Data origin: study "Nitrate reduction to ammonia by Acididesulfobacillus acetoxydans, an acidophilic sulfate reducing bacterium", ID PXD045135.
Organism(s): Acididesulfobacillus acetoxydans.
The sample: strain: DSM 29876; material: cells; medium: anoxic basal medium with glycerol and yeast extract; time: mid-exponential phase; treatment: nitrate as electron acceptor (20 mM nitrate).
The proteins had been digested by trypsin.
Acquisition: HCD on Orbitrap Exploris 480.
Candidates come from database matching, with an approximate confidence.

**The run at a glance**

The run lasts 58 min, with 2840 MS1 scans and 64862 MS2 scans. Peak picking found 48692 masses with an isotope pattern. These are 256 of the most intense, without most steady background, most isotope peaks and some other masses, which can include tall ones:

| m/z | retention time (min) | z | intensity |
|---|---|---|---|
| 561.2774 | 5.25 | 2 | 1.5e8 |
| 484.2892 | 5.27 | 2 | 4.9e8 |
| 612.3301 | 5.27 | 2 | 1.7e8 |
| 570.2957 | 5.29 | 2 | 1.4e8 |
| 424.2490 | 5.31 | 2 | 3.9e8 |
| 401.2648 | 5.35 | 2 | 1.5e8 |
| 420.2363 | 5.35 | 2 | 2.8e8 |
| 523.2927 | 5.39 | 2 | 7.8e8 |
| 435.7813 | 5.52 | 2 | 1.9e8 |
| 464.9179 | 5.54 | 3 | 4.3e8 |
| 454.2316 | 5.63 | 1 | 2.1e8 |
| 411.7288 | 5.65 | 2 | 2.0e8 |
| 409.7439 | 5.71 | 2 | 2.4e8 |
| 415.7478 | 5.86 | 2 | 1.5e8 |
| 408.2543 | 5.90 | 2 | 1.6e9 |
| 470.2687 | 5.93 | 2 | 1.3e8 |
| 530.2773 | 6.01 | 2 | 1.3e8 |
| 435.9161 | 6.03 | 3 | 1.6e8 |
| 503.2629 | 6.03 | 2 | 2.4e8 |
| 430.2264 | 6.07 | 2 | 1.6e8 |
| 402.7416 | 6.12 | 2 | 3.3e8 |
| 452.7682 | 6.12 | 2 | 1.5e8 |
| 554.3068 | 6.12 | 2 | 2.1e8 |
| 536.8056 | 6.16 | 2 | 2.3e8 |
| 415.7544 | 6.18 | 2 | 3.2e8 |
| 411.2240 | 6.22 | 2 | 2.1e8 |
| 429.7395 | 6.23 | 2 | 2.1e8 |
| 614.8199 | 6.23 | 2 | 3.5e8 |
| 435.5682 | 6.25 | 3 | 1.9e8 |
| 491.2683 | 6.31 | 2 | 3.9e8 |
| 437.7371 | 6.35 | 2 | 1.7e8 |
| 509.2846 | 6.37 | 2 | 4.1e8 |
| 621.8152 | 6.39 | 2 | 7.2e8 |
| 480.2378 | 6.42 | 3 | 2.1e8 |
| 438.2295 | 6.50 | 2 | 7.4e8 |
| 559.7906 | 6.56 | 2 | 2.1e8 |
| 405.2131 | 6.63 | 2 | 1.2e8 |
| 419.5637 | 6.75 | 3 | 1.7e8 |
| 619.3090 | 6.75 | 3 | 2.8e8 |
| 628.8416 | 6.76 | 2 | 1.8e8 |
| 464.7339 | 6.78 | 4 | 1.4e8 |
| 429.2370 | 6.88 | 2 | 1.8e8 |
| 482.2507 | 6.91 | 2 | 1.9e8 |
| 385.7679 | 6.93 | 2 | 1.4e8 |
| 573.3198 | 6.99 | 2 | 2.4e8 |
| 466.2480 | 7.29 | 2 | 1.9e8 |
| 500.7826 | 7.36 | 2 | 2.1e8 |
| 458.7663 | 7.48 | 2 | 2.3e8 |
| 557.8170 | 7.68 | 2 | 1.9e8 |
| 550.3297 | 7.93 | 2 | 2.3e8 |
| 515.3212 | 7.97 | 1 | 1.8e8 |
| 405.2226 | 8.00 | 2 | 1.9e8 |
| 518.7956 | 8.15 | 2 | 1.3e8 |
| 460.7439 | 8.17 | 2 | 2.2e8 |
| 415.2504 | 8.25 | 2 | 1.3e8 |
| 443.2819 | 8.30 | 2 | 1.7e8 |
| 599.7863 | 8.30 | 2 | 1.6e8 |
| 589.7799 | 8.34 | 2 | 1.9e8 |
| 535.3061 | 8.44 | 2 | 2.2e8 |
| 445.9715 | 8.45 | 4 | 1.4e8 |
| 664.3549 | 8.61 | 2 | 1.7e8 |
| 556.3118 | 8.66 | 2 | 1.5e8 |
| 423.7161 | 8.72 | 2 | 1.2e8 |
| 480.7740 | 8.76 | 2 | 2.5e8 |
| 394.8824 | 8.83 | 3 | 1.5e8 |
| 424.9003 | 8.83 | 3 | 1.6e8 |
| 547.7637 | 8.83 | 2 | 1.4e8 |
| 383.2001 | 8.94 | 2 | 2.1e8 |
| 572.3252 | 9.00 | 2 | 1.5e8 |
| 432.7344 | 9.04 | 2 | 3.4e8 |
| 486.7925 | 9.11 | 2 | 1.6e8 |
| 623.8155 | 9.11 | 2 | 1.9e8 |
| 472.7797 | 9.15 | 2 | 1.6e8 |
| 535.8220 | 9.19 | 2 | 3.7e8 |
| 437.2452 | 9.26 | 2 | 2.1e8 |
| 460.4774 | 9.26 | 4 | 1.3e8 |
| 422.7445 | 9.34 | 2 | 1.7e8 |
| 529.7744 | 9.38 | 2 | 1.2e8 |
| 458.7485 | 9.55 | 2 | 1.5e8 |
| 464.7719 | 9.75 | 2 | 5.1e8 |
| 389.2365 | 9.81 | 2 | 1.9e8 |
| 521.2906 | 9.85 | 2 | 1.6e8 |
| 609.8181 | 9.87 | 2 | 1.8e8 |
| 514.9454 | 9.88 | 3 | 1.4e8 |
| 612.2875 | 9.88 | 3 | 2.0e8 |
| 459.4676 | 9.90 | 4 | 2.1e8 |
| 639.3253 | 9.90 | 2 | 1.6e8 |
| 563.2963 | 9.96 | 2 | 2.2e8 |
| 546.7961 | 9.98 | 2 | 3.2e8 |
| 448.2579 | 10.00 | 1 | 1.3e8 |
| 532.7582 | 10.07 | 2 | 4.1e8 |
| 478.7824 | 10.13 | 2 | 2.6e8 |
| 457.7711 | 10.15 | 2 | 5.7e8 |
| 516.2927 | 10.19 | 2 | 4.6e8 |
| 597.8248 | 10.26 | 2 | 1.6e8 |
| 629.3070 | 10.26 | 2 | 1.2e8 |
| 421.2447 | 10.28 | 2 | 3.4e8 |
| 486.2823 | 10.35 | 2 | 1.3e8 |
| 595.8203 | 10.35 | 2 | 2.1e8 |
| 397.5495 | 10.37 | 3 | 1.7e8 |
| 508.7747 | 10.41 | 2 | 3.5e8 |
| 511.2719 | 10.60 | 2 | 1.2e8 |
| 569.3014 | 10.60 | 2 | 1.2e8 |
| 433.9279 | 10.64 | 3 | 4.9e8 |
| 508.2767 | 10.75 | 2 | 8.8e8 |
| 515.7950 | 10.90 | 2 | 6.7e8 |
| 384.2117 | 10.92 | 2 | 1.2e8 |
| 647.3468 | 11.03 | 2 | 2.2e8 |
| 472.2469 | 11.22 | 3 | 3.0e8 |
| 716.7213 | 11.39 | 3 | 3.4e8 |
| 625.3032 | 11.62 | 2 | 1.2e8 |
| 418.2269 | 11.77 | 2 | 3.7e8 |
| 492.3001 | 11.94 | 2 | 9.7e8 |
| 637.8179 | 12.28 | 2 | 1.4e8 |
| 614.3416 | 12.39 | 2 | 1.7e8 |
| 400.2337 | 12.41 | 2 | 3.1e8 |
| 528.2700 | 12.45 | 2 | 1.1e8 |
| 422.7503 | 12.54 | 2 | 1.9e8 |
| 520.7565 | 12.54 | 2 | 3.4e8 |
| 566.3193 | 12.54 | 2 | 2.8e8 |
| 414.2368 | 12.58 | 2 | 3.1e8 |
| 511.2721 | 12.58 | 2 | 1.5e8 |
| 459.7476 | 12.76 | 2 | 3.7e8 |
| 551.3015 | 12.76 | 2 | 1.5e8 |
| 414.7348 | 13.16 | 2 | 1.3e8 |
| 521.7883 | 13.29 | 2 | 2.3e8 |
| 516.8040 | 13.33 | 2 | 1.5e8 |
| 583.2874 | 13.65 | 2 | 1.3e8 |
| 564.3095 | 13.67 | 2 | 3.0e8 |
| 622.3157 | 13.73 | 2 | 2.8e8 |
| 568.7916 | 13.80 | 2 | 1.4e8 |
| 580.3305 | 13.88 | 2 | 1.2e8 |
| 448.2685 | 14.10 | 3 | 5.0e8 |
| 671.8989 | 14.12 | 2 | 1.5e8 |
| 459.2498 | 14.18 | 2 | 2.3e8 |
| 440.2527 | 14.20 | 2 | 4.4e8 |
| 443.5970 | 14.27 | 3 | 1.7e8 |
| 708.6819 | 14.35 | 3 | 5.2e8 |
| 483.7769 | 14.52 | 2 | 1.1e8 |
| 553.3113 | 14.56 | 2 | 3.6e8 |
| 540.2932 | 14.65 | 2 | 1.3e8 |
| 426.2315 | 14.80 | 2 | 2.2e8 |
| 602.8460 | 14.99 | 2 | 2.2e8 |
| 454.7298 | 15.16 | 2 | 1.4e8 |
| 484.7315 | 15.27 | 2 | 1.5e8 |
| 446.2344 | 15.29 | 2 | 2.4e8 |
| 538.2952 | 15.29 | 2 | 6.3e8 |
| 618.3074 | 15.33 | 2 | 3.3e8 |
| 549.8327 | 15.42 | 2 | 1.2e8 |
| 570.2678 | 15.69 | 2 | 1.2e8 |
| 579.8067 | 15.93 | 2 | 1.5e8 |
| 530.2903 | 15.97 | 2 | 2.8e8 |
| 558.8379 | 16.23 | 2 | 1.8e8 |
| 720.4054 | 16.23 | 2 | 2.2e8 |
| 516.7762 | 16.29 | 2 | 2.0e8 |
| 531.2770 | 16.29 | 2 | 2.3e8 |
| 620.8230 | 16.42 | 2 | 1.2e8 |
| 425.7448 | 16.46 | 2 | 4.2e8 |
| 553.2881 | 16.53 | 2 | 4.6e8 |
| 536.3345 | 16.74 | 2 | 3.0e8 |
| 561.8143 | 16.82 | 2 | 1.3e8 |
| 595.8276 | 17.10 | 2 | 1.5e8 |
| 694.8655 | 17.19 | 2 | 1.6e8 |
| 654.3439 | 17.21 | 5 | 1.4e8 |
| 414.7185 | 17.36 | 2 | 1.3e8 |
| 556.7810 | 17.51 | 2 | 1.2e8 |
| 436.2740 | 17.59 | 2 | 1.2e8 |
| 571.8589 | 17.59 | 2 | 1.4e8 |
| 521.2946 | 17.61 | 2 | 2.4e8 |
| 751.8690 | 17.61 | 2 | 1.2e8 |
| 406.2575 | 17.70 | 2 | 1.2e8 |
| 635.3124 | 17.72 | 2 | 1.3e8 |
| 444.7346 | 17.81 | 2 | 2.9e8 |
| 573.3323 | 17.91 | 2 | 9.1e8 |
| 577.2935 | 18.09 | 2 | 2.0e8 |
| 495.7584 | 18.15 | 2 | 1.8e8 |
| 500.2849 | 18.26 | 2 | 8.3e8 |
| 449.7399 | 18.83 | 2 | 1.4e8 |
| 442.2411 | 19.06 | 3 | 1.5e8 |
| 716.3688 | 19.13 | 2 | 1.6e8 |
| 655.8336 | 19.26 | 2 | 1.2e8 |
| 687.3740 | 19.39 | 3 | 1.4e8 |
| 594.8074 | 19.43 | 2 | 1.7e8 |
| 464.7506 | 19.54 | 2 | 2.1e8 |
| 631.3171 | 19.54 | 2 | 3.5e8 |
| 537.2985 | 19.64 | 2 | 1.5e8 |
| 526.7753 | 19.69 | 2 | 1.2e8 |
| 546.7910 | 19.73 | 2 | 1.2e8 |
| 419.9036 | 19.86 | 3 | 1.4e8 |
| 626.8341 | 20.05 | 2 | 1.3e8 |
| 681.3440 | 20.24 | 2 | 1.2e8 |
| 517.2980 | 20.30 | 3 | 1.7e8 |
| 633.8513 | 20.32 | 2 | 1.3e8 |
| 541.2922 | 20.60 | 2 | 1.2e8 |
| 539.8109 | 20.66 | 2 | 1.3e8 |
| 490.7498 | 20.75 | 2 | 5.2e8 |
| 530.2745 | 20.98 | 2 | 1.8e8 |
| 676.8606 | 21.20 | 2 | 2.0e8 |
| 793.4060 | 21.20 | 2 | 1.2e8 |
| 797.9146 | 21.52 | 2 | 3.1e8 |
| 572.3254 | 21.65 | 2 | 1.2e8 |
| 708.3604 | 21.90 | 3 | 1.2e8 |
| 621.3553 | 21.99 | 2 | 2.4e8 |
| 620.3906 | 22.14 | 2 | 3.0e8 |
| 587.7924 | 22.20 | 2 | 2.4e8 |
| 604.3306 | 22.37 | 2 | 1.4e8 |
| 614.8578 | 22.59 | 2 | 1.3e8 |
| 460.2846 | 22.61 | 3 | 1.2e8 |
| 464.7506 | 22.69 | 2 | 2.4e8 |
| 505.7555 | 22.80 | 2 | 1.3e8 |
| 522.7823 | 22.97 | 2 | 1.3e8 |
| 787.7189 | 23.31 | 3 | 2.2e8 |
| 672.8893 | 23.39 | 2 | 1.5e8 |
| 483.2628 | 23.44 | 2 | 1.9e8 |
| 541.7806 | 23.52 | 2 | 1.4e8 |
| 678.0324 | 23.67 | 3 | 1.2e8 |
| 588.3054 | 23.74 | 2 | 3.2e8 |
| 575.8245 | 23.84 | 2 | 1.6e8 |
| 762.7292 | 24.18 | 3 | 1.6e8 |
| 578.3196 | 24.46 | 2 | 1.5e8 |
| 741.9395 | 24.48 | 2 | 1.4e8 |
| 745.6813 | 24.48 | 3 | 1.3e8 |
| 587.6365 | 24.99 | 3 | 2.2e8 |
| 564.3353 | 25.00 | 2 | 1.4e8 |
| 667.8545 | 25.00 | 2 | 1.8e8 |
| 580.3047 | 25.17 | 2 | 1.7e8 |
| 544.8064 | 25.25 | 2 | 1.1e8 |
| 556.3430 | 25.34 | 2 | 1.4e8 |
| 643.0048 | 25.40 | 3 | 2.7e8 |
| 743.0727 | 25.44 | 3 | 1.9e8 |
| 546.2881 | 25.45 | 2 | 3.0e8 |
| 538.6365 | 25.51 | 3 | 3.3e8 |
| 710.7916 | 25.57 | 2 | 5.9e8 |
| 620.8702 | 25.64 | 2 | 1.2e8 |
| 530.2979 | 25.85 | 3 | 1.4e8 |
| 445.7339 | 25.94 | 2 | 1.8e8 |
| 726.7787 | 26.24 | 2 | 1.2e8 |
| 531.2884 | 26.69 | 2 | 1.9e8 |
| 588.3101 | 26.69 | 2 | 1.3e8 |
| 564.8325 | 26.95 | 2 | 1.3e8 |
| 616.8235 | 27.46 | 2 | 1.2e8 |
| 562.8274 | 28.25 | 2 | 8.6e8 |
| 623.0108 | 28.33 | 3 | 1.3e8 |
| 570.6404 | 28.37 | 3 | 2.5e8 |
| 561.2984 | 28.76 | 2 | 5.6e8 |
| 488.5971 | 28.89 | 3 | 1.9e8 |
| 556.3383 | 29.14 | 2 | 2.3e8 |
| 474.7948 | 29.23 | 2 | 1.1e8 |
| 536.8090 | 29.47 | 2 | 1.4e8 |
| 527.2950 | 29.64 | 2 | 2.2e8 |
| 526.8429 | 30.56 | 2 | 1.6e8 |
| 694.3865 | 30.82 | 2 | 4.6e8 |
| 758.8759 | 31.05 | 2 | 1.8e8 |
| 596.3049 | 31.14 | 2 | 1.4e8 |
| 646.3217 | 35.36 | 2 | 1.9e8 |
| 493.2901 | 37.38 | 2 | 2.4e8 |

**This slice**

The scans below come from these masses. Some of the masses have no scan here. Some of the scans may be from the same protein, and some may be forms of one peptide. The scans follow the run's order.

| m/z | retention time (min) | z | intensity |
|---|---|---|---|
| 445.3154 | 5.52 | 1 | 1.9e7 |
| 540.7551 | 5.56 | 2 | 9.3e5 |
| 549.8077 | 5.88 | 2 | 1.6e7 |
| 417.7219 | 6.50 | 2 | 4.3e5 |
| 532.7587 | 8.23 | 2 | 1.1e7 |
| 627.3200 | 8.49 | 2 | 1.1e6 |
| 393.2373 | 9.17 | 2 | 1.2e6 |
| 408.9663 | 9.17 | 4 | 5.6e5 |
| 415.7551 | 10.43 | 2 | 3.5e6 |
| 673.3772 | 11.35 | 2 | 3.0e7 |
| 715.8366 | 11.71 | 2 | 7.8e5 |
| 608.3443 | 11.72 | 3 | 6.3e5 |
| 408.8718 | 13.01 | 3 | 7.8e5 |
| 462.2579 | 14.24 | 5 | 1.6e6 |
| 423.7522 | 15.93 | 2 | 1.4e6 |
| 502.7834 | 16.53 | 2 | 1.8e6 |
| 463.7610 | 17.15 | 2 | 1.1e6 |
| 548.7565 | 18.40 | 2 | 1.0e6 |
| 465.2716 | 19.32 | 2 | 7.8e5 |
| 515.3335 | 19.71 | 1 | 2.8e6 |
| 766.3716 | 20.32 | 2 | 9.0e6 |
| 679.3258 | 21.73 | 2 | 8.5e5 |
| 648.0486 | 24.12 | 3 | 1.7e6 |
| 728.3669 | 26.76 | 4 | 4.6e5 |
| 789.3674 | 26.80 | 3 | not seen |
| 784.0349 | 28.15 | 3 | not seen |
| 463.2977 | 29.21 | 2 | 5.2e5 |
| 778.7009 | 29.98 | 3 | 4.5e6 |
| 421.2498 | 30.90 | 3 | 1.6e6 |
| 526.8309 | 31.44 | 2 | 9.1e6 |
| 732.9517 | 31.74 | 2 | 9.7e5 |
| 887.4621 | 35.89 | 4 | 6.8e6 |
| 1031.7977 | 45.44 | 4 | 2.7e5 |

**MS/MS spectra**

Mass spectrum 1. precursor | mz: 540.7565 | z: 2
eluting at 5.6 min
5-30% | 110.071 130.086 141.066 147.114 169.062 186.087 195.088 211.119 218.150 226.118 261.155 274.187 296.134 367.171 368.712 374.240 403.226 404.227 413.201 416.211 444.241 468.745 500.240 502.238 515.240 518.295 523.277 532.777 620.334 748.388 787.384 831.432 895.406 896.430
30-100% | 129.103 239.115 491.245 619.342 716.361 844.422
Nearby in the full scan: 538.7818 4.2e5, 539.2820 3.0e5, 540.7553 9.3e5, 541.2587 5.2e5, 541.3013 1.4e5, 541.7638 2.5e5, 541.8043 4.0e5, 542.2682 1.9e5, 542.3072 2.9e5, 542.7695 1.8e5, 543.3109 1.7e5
Matched peaks: [(147.11, "y1 +K"), (261.16, "y2 +N"), (374.24, "y3 +L"), (518.30, "y5 +GS"), (619.34, "y6 +T"), (748.39, "y7 +E"), (895.41, "y8 +M[Oxidation]"), (186.09, "b2 +AN"), (129.10, "y1-H2O"), (130.09, "y1-NH3"), (444.24, "y4-NH3"), (169.06, "b2-NH3")]
Best candidate: ANM[Oxidation]ETGSLNK [0.99]

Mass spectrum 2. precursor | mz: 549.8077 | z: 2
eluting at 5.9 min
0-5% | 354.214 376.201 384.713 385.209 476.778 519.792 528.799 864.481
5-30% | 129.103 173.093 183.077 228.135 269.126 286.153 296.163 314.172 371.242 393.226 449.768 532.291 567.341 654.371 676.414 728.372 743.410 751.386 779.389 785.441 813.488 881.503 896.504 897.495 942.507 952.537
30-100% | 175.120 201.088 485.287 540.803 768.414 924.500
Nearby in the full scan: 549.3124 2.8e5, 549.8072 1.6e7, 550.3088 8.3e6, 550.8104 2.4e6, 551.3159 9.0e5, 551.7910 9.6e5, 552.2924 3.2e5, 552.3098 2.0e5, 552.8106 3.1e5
Matched peaks: [(175.12, "y1 +R"), (371.24, "y3 +PV"), (785.44, "y7"), (393.23, "y7^2"), (449.77, "y8^2 +I"), (485.29, "y9^2 +A"), (201.09, "b2 +EA"), (314.17, "b3 +I"), (728.37, "b7"), (924.50, "b9 +PV"), (354.21, "y3-NH3"), (567.34, "y5-NH3"), (654.37, "y6-NH3"), (768.41, "y7-NH3"), (384.71, "y7-NH3^2"), (881.50, "y8-NH3"), (952.54, "y9-NH3"), (183.08, "b2-H2O"), (296.16, "b3-H2O"), (173.09, "a2"), (896.50, "a9"), (540.80, "prec-H2O^2"), (228.14, "internal IN")]
Best candidate: EAINSGRPVR [0.99]

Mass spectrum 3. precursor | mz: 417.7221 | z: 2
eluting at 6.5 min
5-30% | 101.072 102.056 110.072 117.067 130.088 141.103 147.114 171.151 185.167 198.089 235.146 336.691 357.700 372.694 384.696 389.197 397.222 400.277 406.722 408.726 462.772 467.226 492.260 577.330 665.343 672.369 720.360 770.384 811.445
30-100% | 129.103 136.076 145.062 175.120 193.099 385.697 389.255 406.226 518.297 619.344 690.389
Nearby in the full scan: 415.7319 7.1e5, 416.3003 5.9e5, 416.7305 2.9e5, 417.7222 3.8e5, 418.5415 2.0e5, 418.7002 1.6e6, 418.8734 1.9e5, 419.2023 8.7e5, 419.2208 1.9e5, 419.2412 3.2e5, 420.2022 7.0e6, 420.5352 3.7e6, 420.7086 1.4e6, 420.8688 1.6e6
Matched peaks: [(175.12, "y1 +R"), (389.26, "y3 +TL"), (518.30, "y4 +E"), (619.34, "y5 +T"), (690.39, "y6 +A"), (145.06, "b2 +GS"), (672.37, "y6-H2O"), (336.69, "y6-H2O^2"), (198.09, "b3-H2O"), (117.07, "a2"), (102.06, "E immonium")]
Best candidate: GSATETLR [0.99]

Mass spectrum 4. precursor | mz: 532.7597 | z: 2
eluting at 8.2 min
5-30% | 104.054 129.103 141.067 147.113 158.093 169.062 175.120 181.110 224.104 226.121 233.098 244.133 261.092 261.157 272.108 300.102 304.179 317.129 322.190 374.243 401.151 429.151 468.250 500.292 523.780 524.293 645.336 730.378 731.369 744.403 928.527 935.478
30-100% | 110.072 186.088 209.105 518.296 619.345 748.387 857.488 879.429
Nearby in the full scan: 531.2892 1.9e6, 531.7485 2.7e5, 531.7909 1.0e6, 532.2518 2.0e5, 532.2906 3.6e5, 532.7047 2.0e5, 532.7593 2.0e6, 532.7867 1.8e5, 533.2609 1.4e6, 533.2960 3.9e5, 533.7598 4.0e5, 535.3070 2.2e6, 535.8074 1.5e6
Relative to scan 1, this peptide measures about 15.99 Da lighter. Recurring here: scan 1's b2, y1, y2, y3, y5, y6 and y7. Shifted by that mass: scan 1's y8 to 879.43.
Matched peaks: [(147.11, "y1 +K"), (261.16, "y2 +N"), (374.24, "y3 +L"), (518.30, "y5 +GS"), (619.35, "y6 +T"), (748.39, "y7 +E"), (879.43, "y8 +M"), (186.09, "b2 +AN"), (317.13, "b3 +M"), (129.10, "y1-H2O"), (244.13, "y2-NH3"), (730.38, "y7-H2O"), (169.06, "b2-NH3"), (300.10, "b3-NH3"), (429.15, "b4-NH3"), (158.09, "a2"), (233.10, "internal ME-CO"), (261.09, "internal ME"), (104.05, "M immonium")]
Best candidate: ANMETGSLNK [0.99]

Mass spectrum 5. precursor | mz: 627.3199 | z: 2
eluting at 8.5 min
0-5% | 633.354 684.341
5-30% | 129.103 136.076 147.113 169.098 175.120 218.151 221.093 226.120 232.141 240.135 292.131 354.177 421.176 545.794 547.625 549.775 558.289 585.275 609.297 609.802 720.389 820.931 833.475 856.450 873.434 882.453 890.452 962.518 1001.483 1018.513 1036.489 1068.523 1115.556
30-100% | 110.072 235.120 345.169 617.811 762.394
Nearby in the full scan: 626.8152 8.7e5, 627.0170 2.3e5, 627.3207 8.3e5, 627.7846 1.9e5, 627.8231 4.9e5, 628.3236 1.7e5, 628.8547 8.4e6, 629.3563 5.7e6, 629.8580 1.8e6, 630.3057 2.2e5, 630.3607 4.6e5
Matched peaks: [(147.11, "y1 +K"), (218.15, "y2 +A"), (633.35, "y6"), (720.39, "y7 +S"), (833.48, "y8 +I"), (962.52, "y9 +E"), (545.79, "y11^2 +GA"), (221.09, "b2 +YG"), (292.13, "b3 +A"), (421.18, "b4 +E"), (1036.49, "b10"), (129.10, "y1-H2O"), (136.08, "Y immonium")]
Best candidate: YGAEISKATDAK [0.90]

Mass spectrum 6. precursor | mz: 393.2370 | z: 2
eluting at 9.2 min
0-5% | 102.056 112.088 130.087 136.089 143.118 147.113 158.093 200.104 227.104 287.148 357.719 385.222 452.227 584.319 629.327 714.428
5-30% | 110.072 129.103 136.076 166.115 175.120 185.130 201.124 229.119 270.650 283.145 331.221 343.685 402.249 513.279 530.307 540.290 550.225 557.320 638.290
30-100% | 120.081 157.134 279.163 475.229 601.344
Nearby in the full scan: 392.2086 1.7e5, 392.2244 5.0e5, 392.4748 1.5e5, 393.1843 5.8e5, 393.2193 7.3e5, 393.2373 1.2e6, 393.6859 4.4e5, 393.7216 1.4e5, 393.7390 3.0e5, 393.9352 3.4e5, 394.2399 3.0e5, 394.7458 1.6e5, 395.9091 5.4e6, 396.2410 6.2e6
Matched peaks: [(175.12, "y1 +R"), (402.25, "y3 +NL"), (530.31, "y4 +Q"), (601.34, "y5 +A"), (714.43, "y6 +L"), (357.72, "y6^2"), (185.13, "b2 +AL"), (158.09, "y1-NH3"), (385.22, "y3-NH3"), (513.28, "y4-NH3"), (584.32, "y5-NH3"), (157.13, "a2"), (200.10, "internal AQ"), (112.09, "R-NH3 immonium")]
Best candidate: ALAQNLR [0.99]

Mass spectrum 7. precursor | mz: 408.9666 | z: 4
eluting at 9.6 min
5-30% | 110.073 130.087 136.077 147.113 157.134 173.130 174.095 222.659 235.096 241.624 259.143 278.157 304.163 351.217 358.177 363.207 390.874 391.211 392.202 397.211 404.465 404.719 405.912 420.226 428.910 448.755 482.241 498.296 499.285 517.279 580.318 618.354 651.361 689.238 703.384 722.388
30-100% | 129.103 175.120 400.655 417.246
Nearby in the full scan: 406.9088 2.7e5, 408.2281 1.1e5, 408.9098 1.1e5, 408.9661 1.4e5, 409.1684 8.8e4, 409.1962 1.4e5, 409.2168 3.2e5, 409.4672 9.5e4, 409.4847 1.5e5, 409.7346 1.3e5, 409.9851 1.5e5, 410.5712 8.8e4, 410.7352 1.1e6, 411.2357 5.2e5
Matched peaks: [(175.12, "y1 +R"), (304.16, "y2 +E"), (417.25, "y3 +L"), (580.32, "y4 +Y"), (651.36, "y5 +A"), (722.39, "y6 +A"), (482.24, "b4"), (241.62, "b4^2"), (517.28, "y9-NH3^2"), (404.47, "prec-H2O^4"), (110.07, "H immonium"), (136.08, "Y immonium"), (404.72, "prec-H2O^4 iso1")]
Best candidate: SKEHTAEKAAYLER [0.90]

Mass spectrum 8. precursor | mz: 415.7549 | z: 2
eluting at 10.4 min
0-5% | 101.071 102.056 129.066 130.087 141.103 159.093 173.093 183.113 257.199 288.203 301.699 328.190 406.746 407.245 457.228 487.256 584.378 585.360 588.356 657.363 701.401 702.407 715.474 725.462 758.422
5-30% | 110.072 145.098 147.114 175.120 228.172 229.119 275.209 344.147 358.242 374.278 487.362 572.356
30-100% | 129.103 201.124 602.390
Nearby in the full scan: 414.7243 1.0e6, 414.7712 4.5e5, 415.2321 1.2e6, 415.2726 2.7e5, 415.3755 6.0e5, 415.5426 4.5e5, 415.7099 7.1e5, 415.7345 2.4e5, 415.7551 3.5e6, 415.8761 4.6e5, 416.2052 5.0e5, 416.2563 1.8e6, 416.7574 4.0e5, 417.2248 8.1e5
Matched peaks: [(147.11, "y1 +K"), (275.21, "y2 +K"), (374.28, "y3 +V"), (487.36, "y4 +I"), (602.39, "y5 +D"), (301.70, "y5^2"), (715.47, "y6 +L"), (358.24, "y6^2"), (229.12, "b2 +DL"), (344.15, "b3 +D"), (457.23, "b4 +I"), (129.10, "y1-H2O"), (130.09, "y1-NH3"), (257.20, "y2-H2O"), (584.38, "y5-H2O"), (585.36, "y5-NH3"), (201.12, "a2"), (406.75, "prec-H2O^2"), (407.25, "prec-NH3^2"), (228.17, "internal VK"), (328.19, "internal DIV")]
Best candidate: DLDIVKK [0.99]

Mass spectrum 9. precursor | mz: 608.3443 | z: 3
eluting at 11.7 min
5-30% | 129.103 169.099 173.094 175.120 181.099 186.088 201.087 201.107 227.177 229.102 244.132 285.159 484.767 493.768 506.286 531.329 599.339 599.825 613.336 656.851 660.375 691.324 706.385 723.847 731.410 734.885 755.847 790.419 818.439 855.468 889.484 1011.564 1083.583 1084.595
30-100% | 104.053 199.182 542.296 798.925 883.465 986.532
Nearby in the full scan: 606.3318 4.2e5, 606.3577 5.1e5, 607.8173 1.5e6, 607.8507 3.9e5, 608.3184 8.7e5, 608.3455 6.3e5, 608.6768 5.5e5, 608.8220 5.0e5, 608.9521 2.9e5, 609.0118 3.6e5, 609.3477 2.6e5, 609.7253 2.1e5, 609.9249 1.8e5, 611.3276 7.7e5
Matched peaks: [(883.47, "y8"), (1011.56, "y9 +K"), (506.29, "y9^2"), (613.34, "y11^2 +VD"), (656.85, "y12^2 +S"), (706.39, "y13^2 +V"), (798.93, "y15^2 +GQ"), (855.47, "y16^2 +L"), (227.18, "b2 +LL"), (129.10, "y1-H2O"), (199.18, "a2"), (285.16, "internal GQV")]
Best candidate: LLGQVSVDKPSSDRPPK [0.99]
Likely also present: MPPASAEGTVVR [z=2] - y1 175.12, b2 229.10, y5 531.33, y6 660.38, y7 731.41, y8 818.44, y9 889.48, y10 986.53, y11 1083.58

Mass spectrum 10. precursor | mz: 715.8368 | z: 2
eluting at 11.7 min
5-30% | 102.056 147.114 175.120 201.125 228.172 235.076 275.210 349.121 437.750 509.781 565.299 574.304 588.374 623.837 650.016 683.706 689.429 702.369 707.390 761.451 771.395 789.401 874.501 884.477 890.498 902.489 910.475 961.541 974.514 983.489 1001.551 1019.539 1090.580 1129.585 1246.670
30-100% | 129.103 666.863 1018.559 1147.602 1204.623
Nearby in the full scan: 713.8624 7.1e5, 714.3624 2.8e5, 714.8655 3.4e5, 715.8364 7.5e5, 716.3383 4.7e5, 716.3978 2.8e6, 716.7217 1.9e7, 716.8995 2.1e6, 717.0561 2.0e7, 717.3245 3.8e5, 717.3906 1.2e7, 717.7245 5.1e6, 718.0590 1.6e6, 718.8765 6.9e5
Matched peaks: [(147.11, "y1 +K"), (983.49, "y9"), (235.08, "b2 +M[Oxidation]S"), (349.12, "b3 +N"), (129.10, "y1-H2O")]
Best candidate: M[Oxidation]SNVSNQLSSGYK [0.90]
Likely also present: VTKEETTIVEGSGQTAEIKK [z=3] - b2 201.13, y2 275.21, y5 588.37, b7 789.40, y8 874.50, b8 902.49, b9 1001.55, y10 1018.56, y11 1147.60, y12 1246.67

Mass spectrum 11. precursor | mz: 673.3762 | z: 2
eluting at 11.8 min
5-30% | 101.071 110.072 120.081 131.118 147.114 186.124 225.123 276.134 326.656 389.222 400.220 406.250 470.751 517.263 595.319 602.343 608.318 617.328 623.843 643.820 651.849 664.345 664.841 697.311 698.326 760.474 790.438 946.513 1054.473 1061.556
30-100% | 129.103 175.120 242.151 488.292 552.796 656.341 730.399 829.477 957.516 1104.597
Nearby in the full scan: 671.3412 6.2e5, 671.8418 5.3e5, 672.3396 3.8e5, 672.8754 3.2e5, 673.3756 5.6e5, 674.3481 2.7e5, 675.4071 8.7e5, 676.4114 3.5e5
Matched peaks: [(175.12, "y1 +R"), (488.29, "y4 +KGQ"), (602.34, "y5 +N"), (730.40, "y7 +GA"), (829.48, "y8 +V"), (957.52, "y9 +Q"), (1104.60, "y10 +F"), (552.80, "y10^2"), (242.15, "b2 +IQ"), (389.22, "b3 +F"), (470.75, "y9-NH3^2"), (608.32, "y11-NH3^2"), (225.12, "b2-NH3"), (656.34, "b6-NH3"), (186.12, "internal KG"), (276.13, "internal QF"), (101.07, "Q immonium"), (120.08, "F immonium")]
Best candidate: IQFQVGANKGQR [0.99]

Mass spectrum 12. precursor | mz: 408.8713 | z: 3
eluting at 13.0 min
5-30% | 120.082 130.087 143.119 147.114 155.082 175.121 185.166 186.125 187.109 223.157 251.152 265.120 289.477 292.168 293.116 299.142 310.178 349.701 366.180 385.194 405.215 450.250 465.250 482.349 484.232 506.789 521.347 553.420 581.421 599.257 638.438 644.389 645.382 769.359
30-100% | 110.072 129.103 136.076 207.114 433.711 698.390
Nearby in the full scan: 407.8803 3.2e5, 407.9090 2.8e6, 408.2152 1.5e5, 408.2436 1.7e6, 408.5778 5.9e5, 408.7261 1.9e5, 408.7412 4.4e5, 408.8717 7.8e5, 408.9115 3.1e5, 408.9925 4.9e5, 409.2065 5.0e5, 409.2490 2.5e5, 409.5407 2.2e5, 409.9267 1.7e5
Matched peaks: [(147.11, "y1 +K"), (698.39, "y5"), (349.70, "y5^2"), (129.10, "y1-H2O"), (130.09, "y1-NH3"), (405.22, "y6-H2O^2"), (207.11, "a2"), (136.08, "Y immonium")]
Best candidate: AYYEPYYKK [0.90]

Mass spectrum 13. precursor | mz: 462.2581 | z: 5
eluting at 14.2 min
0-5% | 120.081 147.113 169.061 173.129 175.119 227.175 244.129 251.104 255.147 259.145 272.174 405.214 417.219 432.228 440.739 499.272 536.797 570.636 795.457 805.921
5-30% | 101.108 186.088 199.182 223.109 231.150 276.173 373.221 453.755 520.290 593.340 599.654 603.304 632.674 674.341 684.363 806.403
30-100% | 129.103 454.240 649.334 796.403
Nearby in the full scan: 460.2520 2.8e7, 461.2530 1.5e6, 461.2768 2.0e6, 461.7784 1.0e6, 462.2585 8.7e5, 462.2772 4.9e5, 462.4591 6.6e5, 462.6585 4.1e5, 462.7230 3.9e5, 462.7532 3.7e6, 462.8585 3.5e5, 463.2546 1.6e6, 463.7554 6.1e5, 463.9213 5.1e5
Matched peaks: [(147.11, "y1 +K"), (432.23, "y4 +PGM"), (684.36, "y13^2"), (499.27, "y14^3 +K"), (805.92, "y15^2 +D"), (570.64, "y16^3 +V"), (599.65, "y17^3 +S"), (632.67, "y18^3 +V"), (227.18, "b2 +LL"), (129.10, "y1-H2O"), (199.18, "a2"), (101.11, "K immonium")]
Best candidate: LLGQVSVDKPSSDRPPKAPGMK [0.90]
Likely also present: KFEFTPR [z=2] - y1 175.12, y2 272.17, b2 276.17, y3 373.22, b3 405.21, y4 520.29, y5 649.33, y6 796.40

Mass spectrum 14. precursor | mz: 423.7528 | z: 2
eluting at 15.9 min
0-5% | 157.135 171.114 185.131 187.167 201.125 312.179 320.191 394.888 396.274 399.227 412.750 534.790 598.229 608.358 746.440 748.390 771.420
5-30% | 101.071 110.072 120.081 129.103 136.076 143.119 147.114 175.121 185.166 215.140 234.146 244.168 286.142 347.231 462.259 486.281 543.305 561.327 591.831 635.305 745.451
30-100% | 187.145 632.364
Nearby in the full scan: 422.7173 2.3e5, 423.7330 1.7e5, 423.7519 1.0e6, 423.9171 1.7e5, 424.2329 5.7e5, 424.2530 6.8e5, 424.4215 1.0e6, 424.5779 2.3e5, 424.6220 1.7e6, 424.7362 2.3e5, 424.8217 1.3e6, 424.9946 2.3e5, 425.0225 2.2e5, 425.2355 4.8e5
Matched peaks: [(147.11, "y1 +K"), (234.15, "y2 +S"), (347.23, "y3 +L"), (462.26, "y4 +D"), (561.33, "y5 +V"), (632.36, "y6 +A"), (745.45, "y7 +L"), (215.14, "b2 +TL"), (129.10, "y1-H2O"), (187.15, "a2"), (143.12, "internal AV-CO"), (157.14, "internal LA-CO"), (171.11, "internal AV"), (185.13, "internal LA"), (201.13, "internal LS"), (286.14, "internal AVD"), (399.23, "internal LAVD")]
Best candidate: TLAVDLSK [0.99]

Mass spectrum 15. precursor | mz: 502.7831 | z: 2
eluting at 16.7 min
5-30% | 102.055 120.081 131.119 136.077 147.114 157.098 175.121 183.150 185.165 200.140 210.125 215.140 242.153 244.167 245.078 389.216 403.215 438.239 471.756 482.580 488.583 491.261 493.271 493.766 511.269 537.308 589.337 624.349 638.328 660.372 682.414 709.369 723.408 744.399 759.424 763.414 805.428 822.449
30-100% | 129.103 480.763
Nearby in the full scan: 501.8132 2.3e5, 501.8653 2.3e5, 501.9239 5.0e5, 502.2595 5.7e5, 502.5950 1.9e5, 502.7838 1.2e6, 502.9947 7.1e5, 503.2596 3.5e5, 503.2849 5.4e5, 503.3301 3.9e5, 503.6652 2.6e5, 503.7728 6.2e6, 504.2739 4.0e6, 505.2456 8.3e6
Relative to scan 11, the neutral mass is about 341.19 Da lighter. The peaks in common include that scan's b2 and b3. Moved by the same mass: scan 11's y10 to 763.41 (y7 here).
Matched peaks: [(147.11, "y1 +K"), (763.41, "y7"), (242.15, "b2 +IQ"), (389.22, "b3 +F"), (744.40, "b7"), (129.10, "y1-H2O"), (493.77, "prec-H2O^2"), (120.08, "F immonium")]
Best candidate: IQFQVGANK [0.90]

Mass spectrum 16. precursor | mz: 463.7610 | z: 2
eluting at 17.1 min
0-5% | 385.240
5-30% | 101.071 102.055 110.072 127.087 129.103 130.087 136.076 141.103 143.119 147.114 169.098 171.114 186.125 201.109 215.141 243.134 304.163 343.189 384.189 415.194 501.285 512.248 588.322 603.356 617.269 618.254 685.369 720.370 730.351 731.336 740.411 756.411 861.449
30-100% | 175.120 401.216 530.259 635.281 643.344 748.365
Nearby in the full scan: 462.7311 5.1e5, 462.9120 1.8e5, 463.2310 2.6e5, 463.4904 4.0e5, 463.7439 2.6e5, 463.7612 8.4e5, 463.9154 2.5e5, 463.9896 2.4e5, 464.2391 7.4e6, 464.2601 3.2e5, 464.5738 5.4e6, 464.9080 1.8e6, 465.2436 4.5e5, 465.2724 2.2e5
Matched peaks: [(147.11, "y1 +K"), (501.29, "y4 +PAW"), (588.32, "y5 +S"), (685.37, "y6 +P"), (343.19, "y6^2"), (756.41, "y7 +A"), (171.11, "b2 +GI"), (129.10, "y1-H2O"), (130.09, "y1-NH3"), (143.12, "a2")]
Best candidate: GIAPSPAWK [0.99]
Likely also present: KNGDYGLLEPER [z=3] - y1 175.12, y2 304.16, y3 401.22, b4 415.19, y4 530.26, b6 635.28, y5 643.34, b7 748.37, b8 861.45

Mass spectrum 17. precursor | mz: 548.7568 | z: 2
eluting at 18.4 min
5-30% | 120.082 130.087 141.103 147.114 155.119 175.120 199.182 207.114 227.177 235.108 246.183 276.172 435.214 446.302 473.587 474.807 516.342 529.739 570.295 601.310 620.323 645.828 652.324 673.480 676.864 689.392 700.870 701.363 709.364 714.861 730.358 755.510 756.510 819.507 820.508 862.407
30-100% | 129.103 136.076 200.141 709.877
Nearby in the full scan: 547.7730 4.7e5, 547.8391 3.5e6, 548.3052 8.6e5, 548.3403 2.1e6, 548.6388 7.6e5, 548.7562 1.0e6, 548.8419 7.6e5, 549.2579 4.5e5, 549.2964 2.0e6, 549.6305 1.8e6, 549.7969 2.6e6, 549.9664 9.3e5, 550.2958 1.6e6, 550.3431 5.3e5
Matched peaks: [(147.11, "y1 +K"), (570.30, "y4 +PYY"), (862.41, "y6 +YE"), (235.11, "b2 +AY"), (129.10, "y1-H2O"), (130.09, "y1-NH3"), (207.11, "a2"), (136.08, "Y immonium")]
Best candidate: AYYEPYYK [0.90]

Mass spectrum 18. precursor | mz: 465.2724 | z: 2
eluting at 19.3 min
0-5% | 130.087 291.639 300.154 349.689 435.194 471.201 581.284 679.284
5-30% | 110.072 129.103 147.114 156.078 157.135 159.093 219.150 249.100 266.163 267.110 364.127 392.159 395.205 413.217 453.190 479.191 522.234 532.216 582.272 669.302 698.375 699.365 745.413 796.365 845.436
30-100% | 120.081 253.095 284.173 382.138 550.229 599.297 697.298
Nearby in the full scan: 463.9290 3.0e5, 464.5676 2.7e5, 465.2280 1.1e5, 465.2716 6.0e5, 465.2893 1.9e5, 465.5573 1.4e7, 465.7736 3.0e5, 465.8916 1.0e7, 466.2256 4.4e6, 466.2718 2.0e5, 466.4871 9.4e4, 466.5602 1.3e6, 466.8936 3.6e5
Matched peaks: [(147.11, "y1 +K"), (745.41, "y7"), (129.10, "y1-H2O"), (130.09, "y1-NH3"), (157.14, "a2")]
Best candidate: AIEILGGEK [0.90]
Likely also present: DHEPAFVWEHK [z=3] - b2 253.10, y2 284.17, b3 382.14, y3 413.22, b4 479.19, b5 550.23, y4 599.30, b6 697.30, b7 796.37, y6 845.44

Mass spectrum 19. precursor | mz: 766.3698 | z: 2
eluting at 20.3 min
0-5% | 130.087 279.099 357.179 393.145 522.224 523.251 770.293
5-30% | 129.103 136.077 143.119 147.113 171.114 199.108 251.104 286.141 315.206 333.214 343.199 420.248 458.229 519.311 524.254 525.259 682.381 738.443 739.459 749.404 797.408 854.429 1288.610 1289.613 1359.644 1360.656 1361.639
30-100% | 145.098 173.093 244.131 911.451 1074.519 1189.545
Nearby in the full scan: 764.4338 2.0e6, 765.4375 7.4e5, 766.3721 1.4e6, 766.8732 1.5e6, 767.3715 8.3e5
Matched peaks: [(147.11, "y1 +K"), (333.21, "y3 +SV"), (420.25, "y4 +S"), (519.31, "y5 +V"), (682.38, "y6 +Y"), (797.41, "y7 +D"), (854.43, "y8 +G"), (911.45, "y9 +G"), (1074.52, "y10 +Y"), (1189.55, "y11 +D"), (1288.61, "y12 +V"), (1359.64, "y13 +A"), (173.09, "b2 +TA"), (244.13, "b3 +A"), (343.20, "b4 +V"), (458.23, "b5 +D"), (129.10, "y1-H2O"), (130.09, "y1-NH3"), (315.21, "y3-H2O"), (145.10, "a2"), (143.12, "internal AV-CO"), (171.11, "internal AV"), (251.10, "internal DY-CO"), (279.10, "internal DY"), (286.14, "internal AVD"), (357.18, "internal AAVD"), (393.15, "internal DYGG"), (136.08, "Y immonium"), (1289.61, "y12 iso1"), (1360.66, "y13 iso1")]
Best candidate: TAAVDYGGDYVSSVK [0.99]

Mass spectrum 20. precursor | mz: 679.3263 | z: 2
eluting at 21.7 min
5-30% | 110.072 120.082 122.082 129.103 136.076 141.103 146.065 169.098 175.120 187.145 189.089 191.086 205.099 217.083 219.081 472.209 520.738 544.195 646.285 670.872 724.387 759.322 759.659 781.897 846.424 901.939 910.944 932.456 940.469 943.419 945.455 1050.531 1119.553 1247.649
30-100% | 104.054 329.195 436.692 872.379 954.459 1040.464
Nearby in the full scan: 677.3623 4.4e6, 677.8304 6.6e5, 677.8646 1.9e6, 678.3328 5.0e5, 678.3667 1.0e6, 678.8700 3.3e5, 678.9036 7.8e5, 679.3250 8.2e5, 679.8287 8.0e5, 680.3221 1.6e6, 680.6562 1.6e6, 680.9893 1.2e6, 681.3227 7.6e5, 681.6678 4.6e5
Matched peaks: [(175.12, "y1 +R"), (329.20, "y3 +PG"), (646.29, "y6 +SDD"), (872.38, "y8 +PE"), (436.69, "y8^2"), (943.42, "y9 +A"), (472.21, "y9^2"), (1040.46, "y10 +P"), (520.74, "y10^2"), (205.10, "b2 +FG"), (544.20, "internal PESDD"), (120.08, "F immonium")]
Best candidate: FGLPAPESDDPGR [0.99]

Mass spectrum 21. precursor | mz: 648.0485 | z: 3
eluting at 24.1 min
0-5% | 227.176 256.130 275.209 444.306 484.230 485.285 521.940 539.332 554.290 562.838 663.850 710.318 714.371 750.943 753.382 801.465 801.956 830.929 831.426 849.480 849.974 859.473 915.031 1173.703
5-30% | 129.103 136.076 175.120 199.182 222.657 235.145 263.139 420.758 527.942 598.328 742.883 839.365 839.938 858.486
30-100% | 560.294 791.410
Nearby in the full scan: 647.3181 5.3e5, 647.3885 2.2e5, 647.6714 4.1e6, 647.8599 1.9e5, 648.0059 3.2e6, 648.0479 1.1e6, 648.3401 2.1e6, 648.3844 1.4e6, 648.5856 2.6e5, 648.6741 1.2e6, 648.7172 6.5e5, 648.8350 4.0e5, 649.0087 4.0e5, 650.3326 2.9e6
Matched peaks: [(275.21, "y2 +KK"), (1173.70, "y10"), (750.94, "y13^2 +LDV"), (801.47, "y14^2 +T"), (858.49, "y15^2 +N"), (915.03, "y16^2 +L"), (227.18, "b2 +LL"), (129.10, "y1-H2O"), (849.48, "y15-H2O^2"), (849.97, "y15-NH3^2"), (199.18, "a2")]
Best candidate: LLNTLDVSQKDLDIVKK [0.90]

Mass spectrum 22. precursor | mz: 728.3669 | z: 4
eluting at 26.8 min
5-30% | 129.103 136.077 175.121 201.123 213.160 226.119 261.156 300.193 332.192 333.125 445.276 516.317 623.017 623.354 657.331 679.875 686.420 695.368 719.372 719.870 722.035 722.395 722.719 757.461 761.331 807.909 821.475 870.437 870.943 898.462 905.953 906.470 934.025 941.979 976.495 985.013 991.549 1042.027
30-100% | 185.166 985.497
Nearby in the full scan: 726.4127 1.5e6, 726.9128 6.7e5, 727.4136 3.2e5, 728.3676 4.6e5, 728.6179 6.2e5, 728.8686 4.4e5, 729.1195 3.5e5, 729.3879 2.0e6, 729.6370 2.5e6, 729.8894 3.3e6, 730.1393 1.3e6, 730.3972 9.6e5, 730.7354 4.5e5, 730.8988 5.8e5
Matched peaks: [(261.16, "y2 +NK"), (332.19, "y3 +A"), (445.28, "y4 +I"), (516.32, "y5 +A"), (686.42, "y7 +GL"), (757.46, "y8 +A"), (333.13, "b3 +MSN"), (761.33, "b7"), (129.10, "y1-H2O"), (136.08, "Y immonium")]
Best candidate: MSNVSNQLSSGYKINSAADDAAGLAIANK [0.90]

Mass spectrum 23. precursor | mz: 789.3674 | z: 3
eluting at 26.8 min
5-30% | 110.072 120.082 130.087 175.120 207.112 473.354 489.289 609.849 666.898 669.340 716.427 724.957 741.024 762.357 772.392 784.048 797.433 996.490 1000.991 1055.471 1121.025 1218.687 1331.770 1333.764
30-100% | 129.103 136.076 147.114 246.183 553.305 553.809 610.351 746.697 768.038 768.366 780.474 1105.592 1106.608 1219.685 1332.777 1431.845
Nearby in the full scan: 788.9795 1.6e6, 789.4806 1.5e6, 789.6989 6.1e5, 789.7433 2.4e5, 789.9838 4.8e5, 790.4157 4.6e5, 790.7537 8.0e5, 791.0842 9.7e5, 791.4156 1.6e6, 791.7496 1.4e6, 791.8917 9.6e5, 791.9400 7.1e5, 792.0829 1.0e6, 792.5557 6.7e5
Matched peaks: [(175.12, "y1 +R"), (669.34, "y5"), (797.43, "y6 +K"), (1000.99, "y16^2"), (120.08, "F immonium")]
Best candidate: M[Oxidation]AM[Oxidation]TESREEETELKEFFAR [0.60]

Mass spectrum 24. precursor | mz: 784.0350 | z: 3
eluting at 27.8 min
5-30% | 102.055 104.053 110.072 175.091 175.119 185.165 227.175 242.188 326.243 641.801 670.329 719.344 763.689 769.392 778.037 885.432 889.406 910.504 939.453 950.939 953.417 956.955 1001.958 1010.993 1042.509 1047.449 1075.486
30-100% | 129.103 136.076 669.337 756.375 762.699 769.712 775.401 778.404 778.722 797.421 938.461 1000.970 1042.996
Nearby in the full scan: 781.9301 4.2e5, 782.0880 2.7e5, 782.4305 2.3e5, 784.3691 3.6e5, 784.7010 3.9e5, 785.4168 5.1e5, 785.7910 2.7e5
Matched peaks: [(175.12, "y1 +R"), (797.42, "y6"), (910.50, "y7 +L"), (1000.97, "y16^2"), (175.09, "a2"), (102.06, "E immonium"), (104.05, "M immonium")]
Best candidate: MAM[Oxidation]TESREEETELKEFFAR [0.50]; else M[Oxidation]AMTESREEETELKEFFAR [0.40]
The fragments leave the site open.

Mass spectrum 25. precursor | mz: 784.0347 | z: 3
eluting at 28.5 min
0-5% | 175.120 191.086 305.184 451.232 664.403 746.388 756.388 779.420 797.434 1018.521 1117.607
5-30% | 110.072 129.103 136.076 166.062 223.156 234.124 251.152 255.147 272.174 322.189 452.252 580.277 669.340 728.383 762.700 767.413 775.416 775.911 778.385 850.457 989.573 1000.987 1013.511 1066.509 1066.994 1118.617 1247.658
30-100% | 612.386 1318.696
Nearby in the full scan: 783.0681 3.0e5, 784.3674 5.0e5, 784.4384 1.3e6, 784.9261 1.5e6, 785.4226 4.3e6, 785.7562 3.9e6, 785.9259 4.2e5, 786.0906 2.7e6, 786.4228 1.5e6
Matched peaks: [(175.12, "y1 +R"), (669.34, "y5"), (797.43, "y6 +K"), (1000.99, "y16^2"), (1066.51, "y17^2 +M"), (779.42, "y6-H2O"), (191.09, "a2"), (762.70, "prec-CH4SO^3")]
Best candidate: M[Oxidation]AMTESREEETELKEFFAR [0.80]; else MAM[Oxidation]TESREEETELKEFFAR [0.10]
The fragments leave the site open.

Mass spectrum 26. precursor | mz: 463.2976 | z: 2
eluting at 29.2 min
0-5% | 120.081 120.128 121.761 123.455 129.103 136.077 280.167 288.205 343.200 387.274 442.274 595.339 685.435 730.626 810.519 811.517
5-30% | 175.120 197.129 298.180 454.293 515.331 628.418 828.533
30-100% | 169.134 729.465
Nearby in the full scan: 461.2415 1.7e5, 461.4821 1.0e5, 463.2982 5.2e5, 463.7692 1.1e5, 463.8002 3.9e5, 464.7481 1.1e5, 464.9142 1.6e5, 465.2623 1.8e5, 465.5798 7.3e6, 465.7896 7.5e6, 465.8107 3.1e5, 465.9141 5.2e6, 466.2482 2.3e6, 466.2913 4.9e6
Matched peaks: [(175.12, "y1 +R"), (288.21, "y2 +L"), (387.27, "y3 +V"), (515.33, "y4 +Q"), (628.42, "y5 +I"), (729.47, "y6 +T"), (828.53, "y7 +V"), (197.13, "b2 +PV"), (298.18, "b3 +T"), (810.52, "y7-H2O"), (811.52, "y7-NH3"), (280.17, "b3-H2O"), (169.13, "a2"), (454.29, "prec-H2O^2"), (343.20, "internal TIQ")]
Best candidate: PVTIQVLR [0.99]

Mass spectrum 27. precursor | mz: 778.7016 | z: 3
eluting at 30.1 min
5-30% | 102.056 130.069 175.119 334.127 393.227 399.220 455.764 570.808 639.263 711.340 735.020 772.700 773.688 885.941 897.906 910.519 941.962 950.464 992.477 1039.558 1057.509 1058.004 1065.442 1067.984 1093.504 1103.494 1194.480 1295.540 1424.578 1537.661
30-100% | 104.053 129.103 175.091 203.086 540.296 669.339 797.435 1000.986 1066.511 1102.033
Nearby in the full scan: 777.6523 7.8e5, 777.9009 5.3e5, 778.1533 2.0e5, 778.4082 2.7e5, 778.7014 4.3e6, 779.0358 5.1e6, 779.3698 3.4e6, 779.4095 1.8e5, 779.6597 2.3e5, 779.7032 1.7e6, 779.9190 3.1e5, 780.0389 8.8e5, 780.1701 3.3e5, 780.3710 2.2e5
Matched peaks: [(175.12, "y1 +R"), (393.23, "y3 +FA"), (540.30, "y4 +F"), (669.34, "y5 +E"), (797.44, "y6 +K"), (399.22, "y6^2"), (910.52, "y7 +L"), (455.76, "y7^2"), (1039.56, "y8 +E"), (570.81, "y9^2 +T"), (885.94, "y14^2"), (950.46, "y15^2 +E"), (1000.99, "y16^2 +T"), (1066.51, "y17^2 +M"), (711.34, "y17^3"), (1102.03, "y18^2 +A"), (735.02, "y18^3"), (203.09, "b2 +MA"), (334.13, "b3 +M"), (1065.44, "b9"), (1194.48, "b10 +E"), (1295.54, "b11 +T"), (1424.58, "b12 +E"), (1537.66, "b13 +L"), (897.91, "b15^2 +KE"), (992.48, "y16-NH3^2"), (1057.51, "y17-H2O^2"), (1058.00, "y17-NH3^2"), (1093.50, "y18-NH3^2"), (639.26, "b11-H2O^2"), (175.09, "a2"), (772.70, "prec-H2O^3"), (102.06, "E immonium"), (104.05, "M immonium")]
Best candidate: MAMTESREEETELKEFFAR [0.99]

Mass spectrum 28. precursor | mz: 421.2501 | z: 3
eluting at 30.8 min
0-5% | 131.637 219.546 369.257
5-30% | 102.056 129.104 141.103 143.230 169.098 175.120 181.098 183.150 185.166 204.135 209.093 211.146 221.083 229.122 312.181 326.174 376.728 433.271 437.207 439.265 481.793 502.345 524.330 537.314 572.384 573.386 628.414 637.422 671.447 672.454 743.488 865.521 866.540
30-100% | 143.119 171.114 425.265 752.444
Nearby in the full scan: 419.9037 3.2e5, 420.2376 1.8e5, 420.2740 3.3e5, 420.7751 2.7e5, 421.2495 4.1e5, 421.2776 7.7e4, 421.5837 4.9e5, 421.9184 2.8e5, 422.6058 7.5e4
Matched peaks: [(175.12, "y1 +R"), (312.18, "y2 +H"), (425.27, "y3 +L"), (524.33, "y4 +V"), (637.42, "y5 +L"), (752.44, "y6 +D"), (376.73, "y6^2"), (865.52, "y7 +I"), (433.27, "y7^2"), (481.79, "y8^2 +P"), (171.11, "b2 +GL"), (537.31, "y9-H2O^2"), (143.12, "a2"), (183.15, "internal PI-CO"), (211.15, "internal PI"), (229.12, "internal ID"), (326.17, "internal PID"), (102.06, "E immonium")]
Best candidate: GLEPIDLVLHR [0.99]

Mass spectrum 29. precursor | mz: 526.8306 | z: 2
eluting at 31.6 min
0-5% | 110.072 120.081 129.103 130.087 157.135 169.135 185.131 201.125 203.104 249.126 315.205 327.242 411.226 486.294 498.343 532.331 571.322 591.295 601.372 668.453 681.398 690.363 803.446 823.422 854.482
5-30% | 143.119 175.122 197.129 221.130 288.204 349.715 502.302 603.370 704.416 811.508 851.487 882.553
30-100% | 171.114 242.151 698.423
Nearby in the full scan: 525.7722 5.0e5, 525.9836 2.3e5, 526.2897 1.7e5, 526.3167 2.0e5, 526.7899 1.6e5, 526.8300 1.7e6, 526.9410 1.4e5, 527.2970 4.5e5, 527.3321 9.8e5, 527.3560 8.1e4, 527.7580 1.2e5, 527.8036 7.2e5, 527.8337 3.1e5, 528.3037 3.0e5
Matched peaks: [(175.12, "y1 +R"), (288.20, "y2 +L"), (502.30, "y4 +VD"), (601.37, "y5 +V"), (698.42, "y6 +P"), (349.72, "y6^2"), (811.51, "y7 +L"), (882.55, "y8 +A"), (171.11, "b2 +GL"), (242.15, "b3 +A"), (681.40, "y6-NH3"), (143.12, "a2"), (157.14, "internal LA-CO"), (169.14, "internal PV-CO"), (185.13, "internal LA"), (197.13, "internal PV"), (411.23, "internal PVVD")]
Best candidate: GLALPVVDLR [0.99]
Likely also present: TTFTALMLR [z=2] - b2 203.10, y4 532.33, y5 603.37, y6 704.42, y7 851.49

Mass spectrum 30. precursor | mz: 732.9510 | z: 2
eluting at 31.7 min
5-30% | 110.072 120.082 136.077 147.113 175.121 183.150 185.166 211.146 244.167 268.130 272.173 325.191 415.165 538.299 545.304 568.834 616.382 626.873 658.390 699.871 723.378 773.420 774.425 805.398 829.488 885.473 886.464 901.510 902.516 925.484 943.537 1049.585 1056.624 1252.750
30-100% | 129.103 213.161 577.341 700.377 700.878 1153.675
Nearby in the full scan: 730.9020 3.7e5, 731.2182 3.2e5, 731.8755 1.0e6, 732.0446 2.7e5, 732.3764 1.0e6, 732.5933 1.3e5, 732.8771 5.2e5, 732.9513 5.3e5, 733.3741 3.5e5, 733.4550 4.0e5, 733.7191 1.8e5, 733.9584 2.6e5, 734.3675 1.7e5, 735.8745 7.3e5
Matched peaks: [(175.12, "y1 +R"), (616.38, "y6"), (829.49, "y8 +NV"), (943.54, "y9 +N"), (1056.62, "y10 +L"), (1153.68, "y11 +P"), (577.34, "y11^2"), (1252.75, "y12 +V"), (626.87, "y12^2"), (213.16, "b2 +VL"), (568.83, "y11-NH3^2"), (185.17, "a2"), (183.15, "internal PL-CO"), (211.15, "internal PL"), (325.19, "internal PLN"), (538.30, "internal PLNNV")]
Best candidate: VLVPLNNVGTLGLR [0.99]

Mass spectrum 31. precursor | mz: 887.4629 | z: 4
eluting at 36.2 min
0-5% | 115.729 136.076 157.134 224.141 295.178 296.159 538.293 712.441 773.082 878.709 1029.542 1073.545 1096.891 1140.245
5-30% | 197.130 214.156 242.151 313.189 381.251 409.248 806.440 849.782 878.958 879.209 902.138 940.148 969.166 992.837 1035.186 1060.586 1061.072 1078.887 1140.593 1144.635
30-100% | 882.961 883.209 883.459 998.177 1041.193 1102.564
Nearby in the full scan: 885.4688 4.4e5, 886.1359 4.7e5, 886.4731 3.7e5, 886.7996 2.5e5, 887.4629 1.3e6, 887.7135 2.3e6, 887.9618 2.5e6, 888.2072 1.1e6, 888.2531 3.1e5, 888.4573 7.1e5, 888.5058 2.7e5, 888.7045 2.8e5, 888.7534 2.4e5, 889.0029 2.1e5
Matched peaks: [(296.16, "y5^2"), (806.44, "y21^3"), (902.14, "y24^3 +GTE"), (940.15, "y25^3 +N"), (969.17, "y26^3 +S"), (998.18, "y27^3 +S"), (1041.19, "y28^3 +E"), (1078.89, "y29^3 +I"), (1102.56, "y30^3 +A"), (1140.25, "y31^3 +L"), (242.15, "b2 +QL"), (313.19, "b3 +A"), (224.14, "b2-H2O"), (295.18, "b3-H2O"), (409.25, "b4-NH3"), (538.29, "b5-NH3"), (214.16, "a2"), (882.96, "prec-H2O^4"), (883.21, "prec-NH3^4"), (883.46, "prec-NH3^4 iso1")]
Best candidate: QLAIESSNGTETGSDRTQIVTELQQLRSEISR [0.90]

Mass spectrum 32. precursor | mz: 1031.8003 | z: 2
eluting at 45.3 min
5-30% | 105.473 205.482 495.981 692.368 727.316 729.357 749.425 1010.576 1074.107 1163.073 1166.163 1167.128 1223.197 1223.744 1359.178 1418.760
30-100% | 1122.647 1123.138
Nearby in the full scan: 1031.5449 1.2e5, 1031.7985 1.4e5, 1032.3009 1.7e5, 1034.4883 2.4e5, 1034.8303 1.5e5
Matched peaks: -
Best candidate: unassigned

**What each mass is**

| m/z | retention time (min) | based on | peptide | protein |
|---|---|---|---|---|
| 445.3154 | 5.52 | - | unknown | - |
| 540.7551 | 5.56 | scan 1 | ANM[Oxidation]ETGSLNK | Aspartate ammonia-lyase (A0A8S0WDQ2) |
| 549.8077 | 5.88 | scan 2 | EAINSGRPVR | Aspartate ammonia-lyase (A0A8S0WDQ2) |
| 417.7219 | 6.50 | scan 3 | GSATETLR | ade |
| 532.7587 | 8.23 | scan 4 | ANMETGSLNK | Aspartate ammonia-lyase (A0A8S0WDQ2) |
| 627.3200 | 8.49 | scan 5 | YGAEISKATDAK | Penicillin binding protein transpeptidase domain (A0A8S0Y1E3) |
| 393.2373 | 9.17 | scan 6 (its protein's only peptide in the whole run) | ALAQNLR | Flagellar hook-length control protein signature (A0A8S0Y4H3) (rests on one peptide) |
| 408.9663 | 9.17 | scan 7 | SKEHTAEKAAYLER | AhpF (A0A8S0Y1W2) |
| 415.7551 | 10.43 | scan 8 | DLDIVKK | Penicillin binding protein transpeptidase domain (A0A8S0Y1E3) |
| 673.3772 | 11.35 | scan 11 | IQFQVGANKGQR | Flagellin (A0A8S0Y4S5) |
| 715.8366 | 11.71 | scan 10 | M[Oxidation]SNVSNQLSSGYK | Flagellin (A0A8S0Y4S5) |
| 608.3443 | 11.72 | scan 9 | LLGQVSVDKPSSDRPPK | Threonylcarbamoyl-AMP synthase (A0A8S0WL05) |
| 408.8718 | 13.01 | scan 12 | AYYEPYYKK | Penicillin binding protein transpeptidase domain (A0A8S0Y1E3) |
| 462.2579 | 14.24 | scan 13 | LLGQVSVDKPSSDRPPKAPGMK | Threonylcarbamoyl-AMP synthase (A0A8S0WL05) |
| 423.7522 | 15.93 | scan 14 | TLAVDLSK | Aspartate ammonia-lyase (A0A8S0WDQ2) |
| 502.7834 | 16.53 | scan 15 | IQFQVGANK | Flagellin (A0A8S0Y4S5) |
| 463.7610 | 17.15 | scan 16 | GIAPSPAWK | Penicillin binding protein transpeptidase domain (A0A8S0Y1E3) |
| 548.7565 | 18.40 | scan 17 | AYYEPYYK | Penicillin binding protein transpeptidase domain (A0A8S0Y1E3) |
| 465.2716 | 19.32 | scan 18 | AIEILGGEK | Aspartate ammonia-lyase (A0A8S0WDQ2) |
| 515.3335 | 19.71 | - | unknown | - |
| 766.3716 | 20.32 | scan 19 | TAAVDYGGDYVSSVK | Hut operon positive regulatory protein (A0A8S0W3V9) |
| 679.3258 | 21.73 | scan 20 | FGLPAPESDDPGR | CheW-like domain protein (A0A8S0X154) |
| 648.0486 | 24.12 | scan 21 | LLNTLDVSQKDLDIVKK | Penicillin binding protein transpeptidase domain (A0A8S0Y1E3) |
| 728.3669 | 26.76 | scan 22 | MSNVSNQLSSGYKINSAADDAAGLAIANK | Flagellin (A0A8S0Y4S5) |
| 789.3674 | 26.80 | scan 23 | M[Oxidation]AM[Oxidation]TESREEETELKEFFAR (uncertain) | Hut operon positive regulatory protein (A0A8S0W3V9), if the peptide is right |
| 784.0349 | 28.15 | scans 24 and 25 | M[Oxidation]AMTESREEETELKEFFAR (site uncertain) | Hut operon positive regulatory protein (A0A8S0W3V9) |
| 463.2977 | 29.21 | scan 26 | PVTIQVLR | AhpF (A0A8S0Y1W2) |
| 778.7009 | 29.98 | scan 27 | MAMTESREEETELKEFFAR | Hut operon positive regulatory protein (A0A8S0W3V9) |
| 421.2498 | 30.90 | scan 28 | GLEPIDLVLHR | ade |
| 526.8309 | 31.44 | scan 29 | GLALPVVDLR | CheW-like domain protein (A0A8S0X154) |
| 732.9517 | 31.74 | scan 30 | VLVPLNNVGTLGLR | CarD-like/TRCF domain protein (A0A8S0XAL2) |
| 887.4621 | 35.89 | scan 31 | QLAIESSNGTETGSDRTQIVTELQQLRSEISR | Flagellin (A0A8S0Y4S5) |
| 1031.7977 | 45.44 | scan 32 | unknown | - |

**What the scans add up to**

- Scans 1, 2, 4, 14 and 18: 4 peptides of Aspartate ammonia-lyase (DEACI_0064, A0A8S0WDQ2). These scans cover residues 55-64, 111-119, 279-286 and 423-432 of its 468 residues.
- Scans 3 and 28: 2 peptides of Adenine deaminase (ade, A0A8S0WR00). These scans cover residues 35-45 and 442-449 of its 647 residues.
- Scans 5, 8, 12, 16, 17 and 21: 6 peptides of Penicillin binding protein transpeptidase domain (DEACI_0057, A0A8S0Y1E3). These scans cover residues 455-463, 465-473, 486-497 and 587-603 of its 691 residues.
- Scans 7 and 26: 2 peptides of AhpF (DEACI_0421, A0A8S0Y1W2). These scans cover residues 87-108 of its 176 residues.
- Scans 9 and 13: 2 peptides of Threonylcarbamoyl-AMP synthase (DEACI_0371, A0A8S0WL05). These scans cover residues 209-230 of its 353 residues.
- Scans 10, 11, 15, 22 and 31: 5 peptides of Flagellin (DEACI_2053, A0A8S0Y4S5). These scans cover residues 25-53, 94-125 and 148-159 of its 285 residues.
- Scans 19, 24, 25 and 27: 2 peptides of Hut operon positive regulatory protein (DEACI_2584, A0A8S0W3V9). These scans cover residues 15-33 and 38-52 of its 141 residues. Scan 23 may belong here too.
- Scans 20 and 29: 2 peptides of CheW-like domain protein (DEACI_0243, A0A8S0X154). These scans cover residues 49-58 and 61-73 of its 148 residues.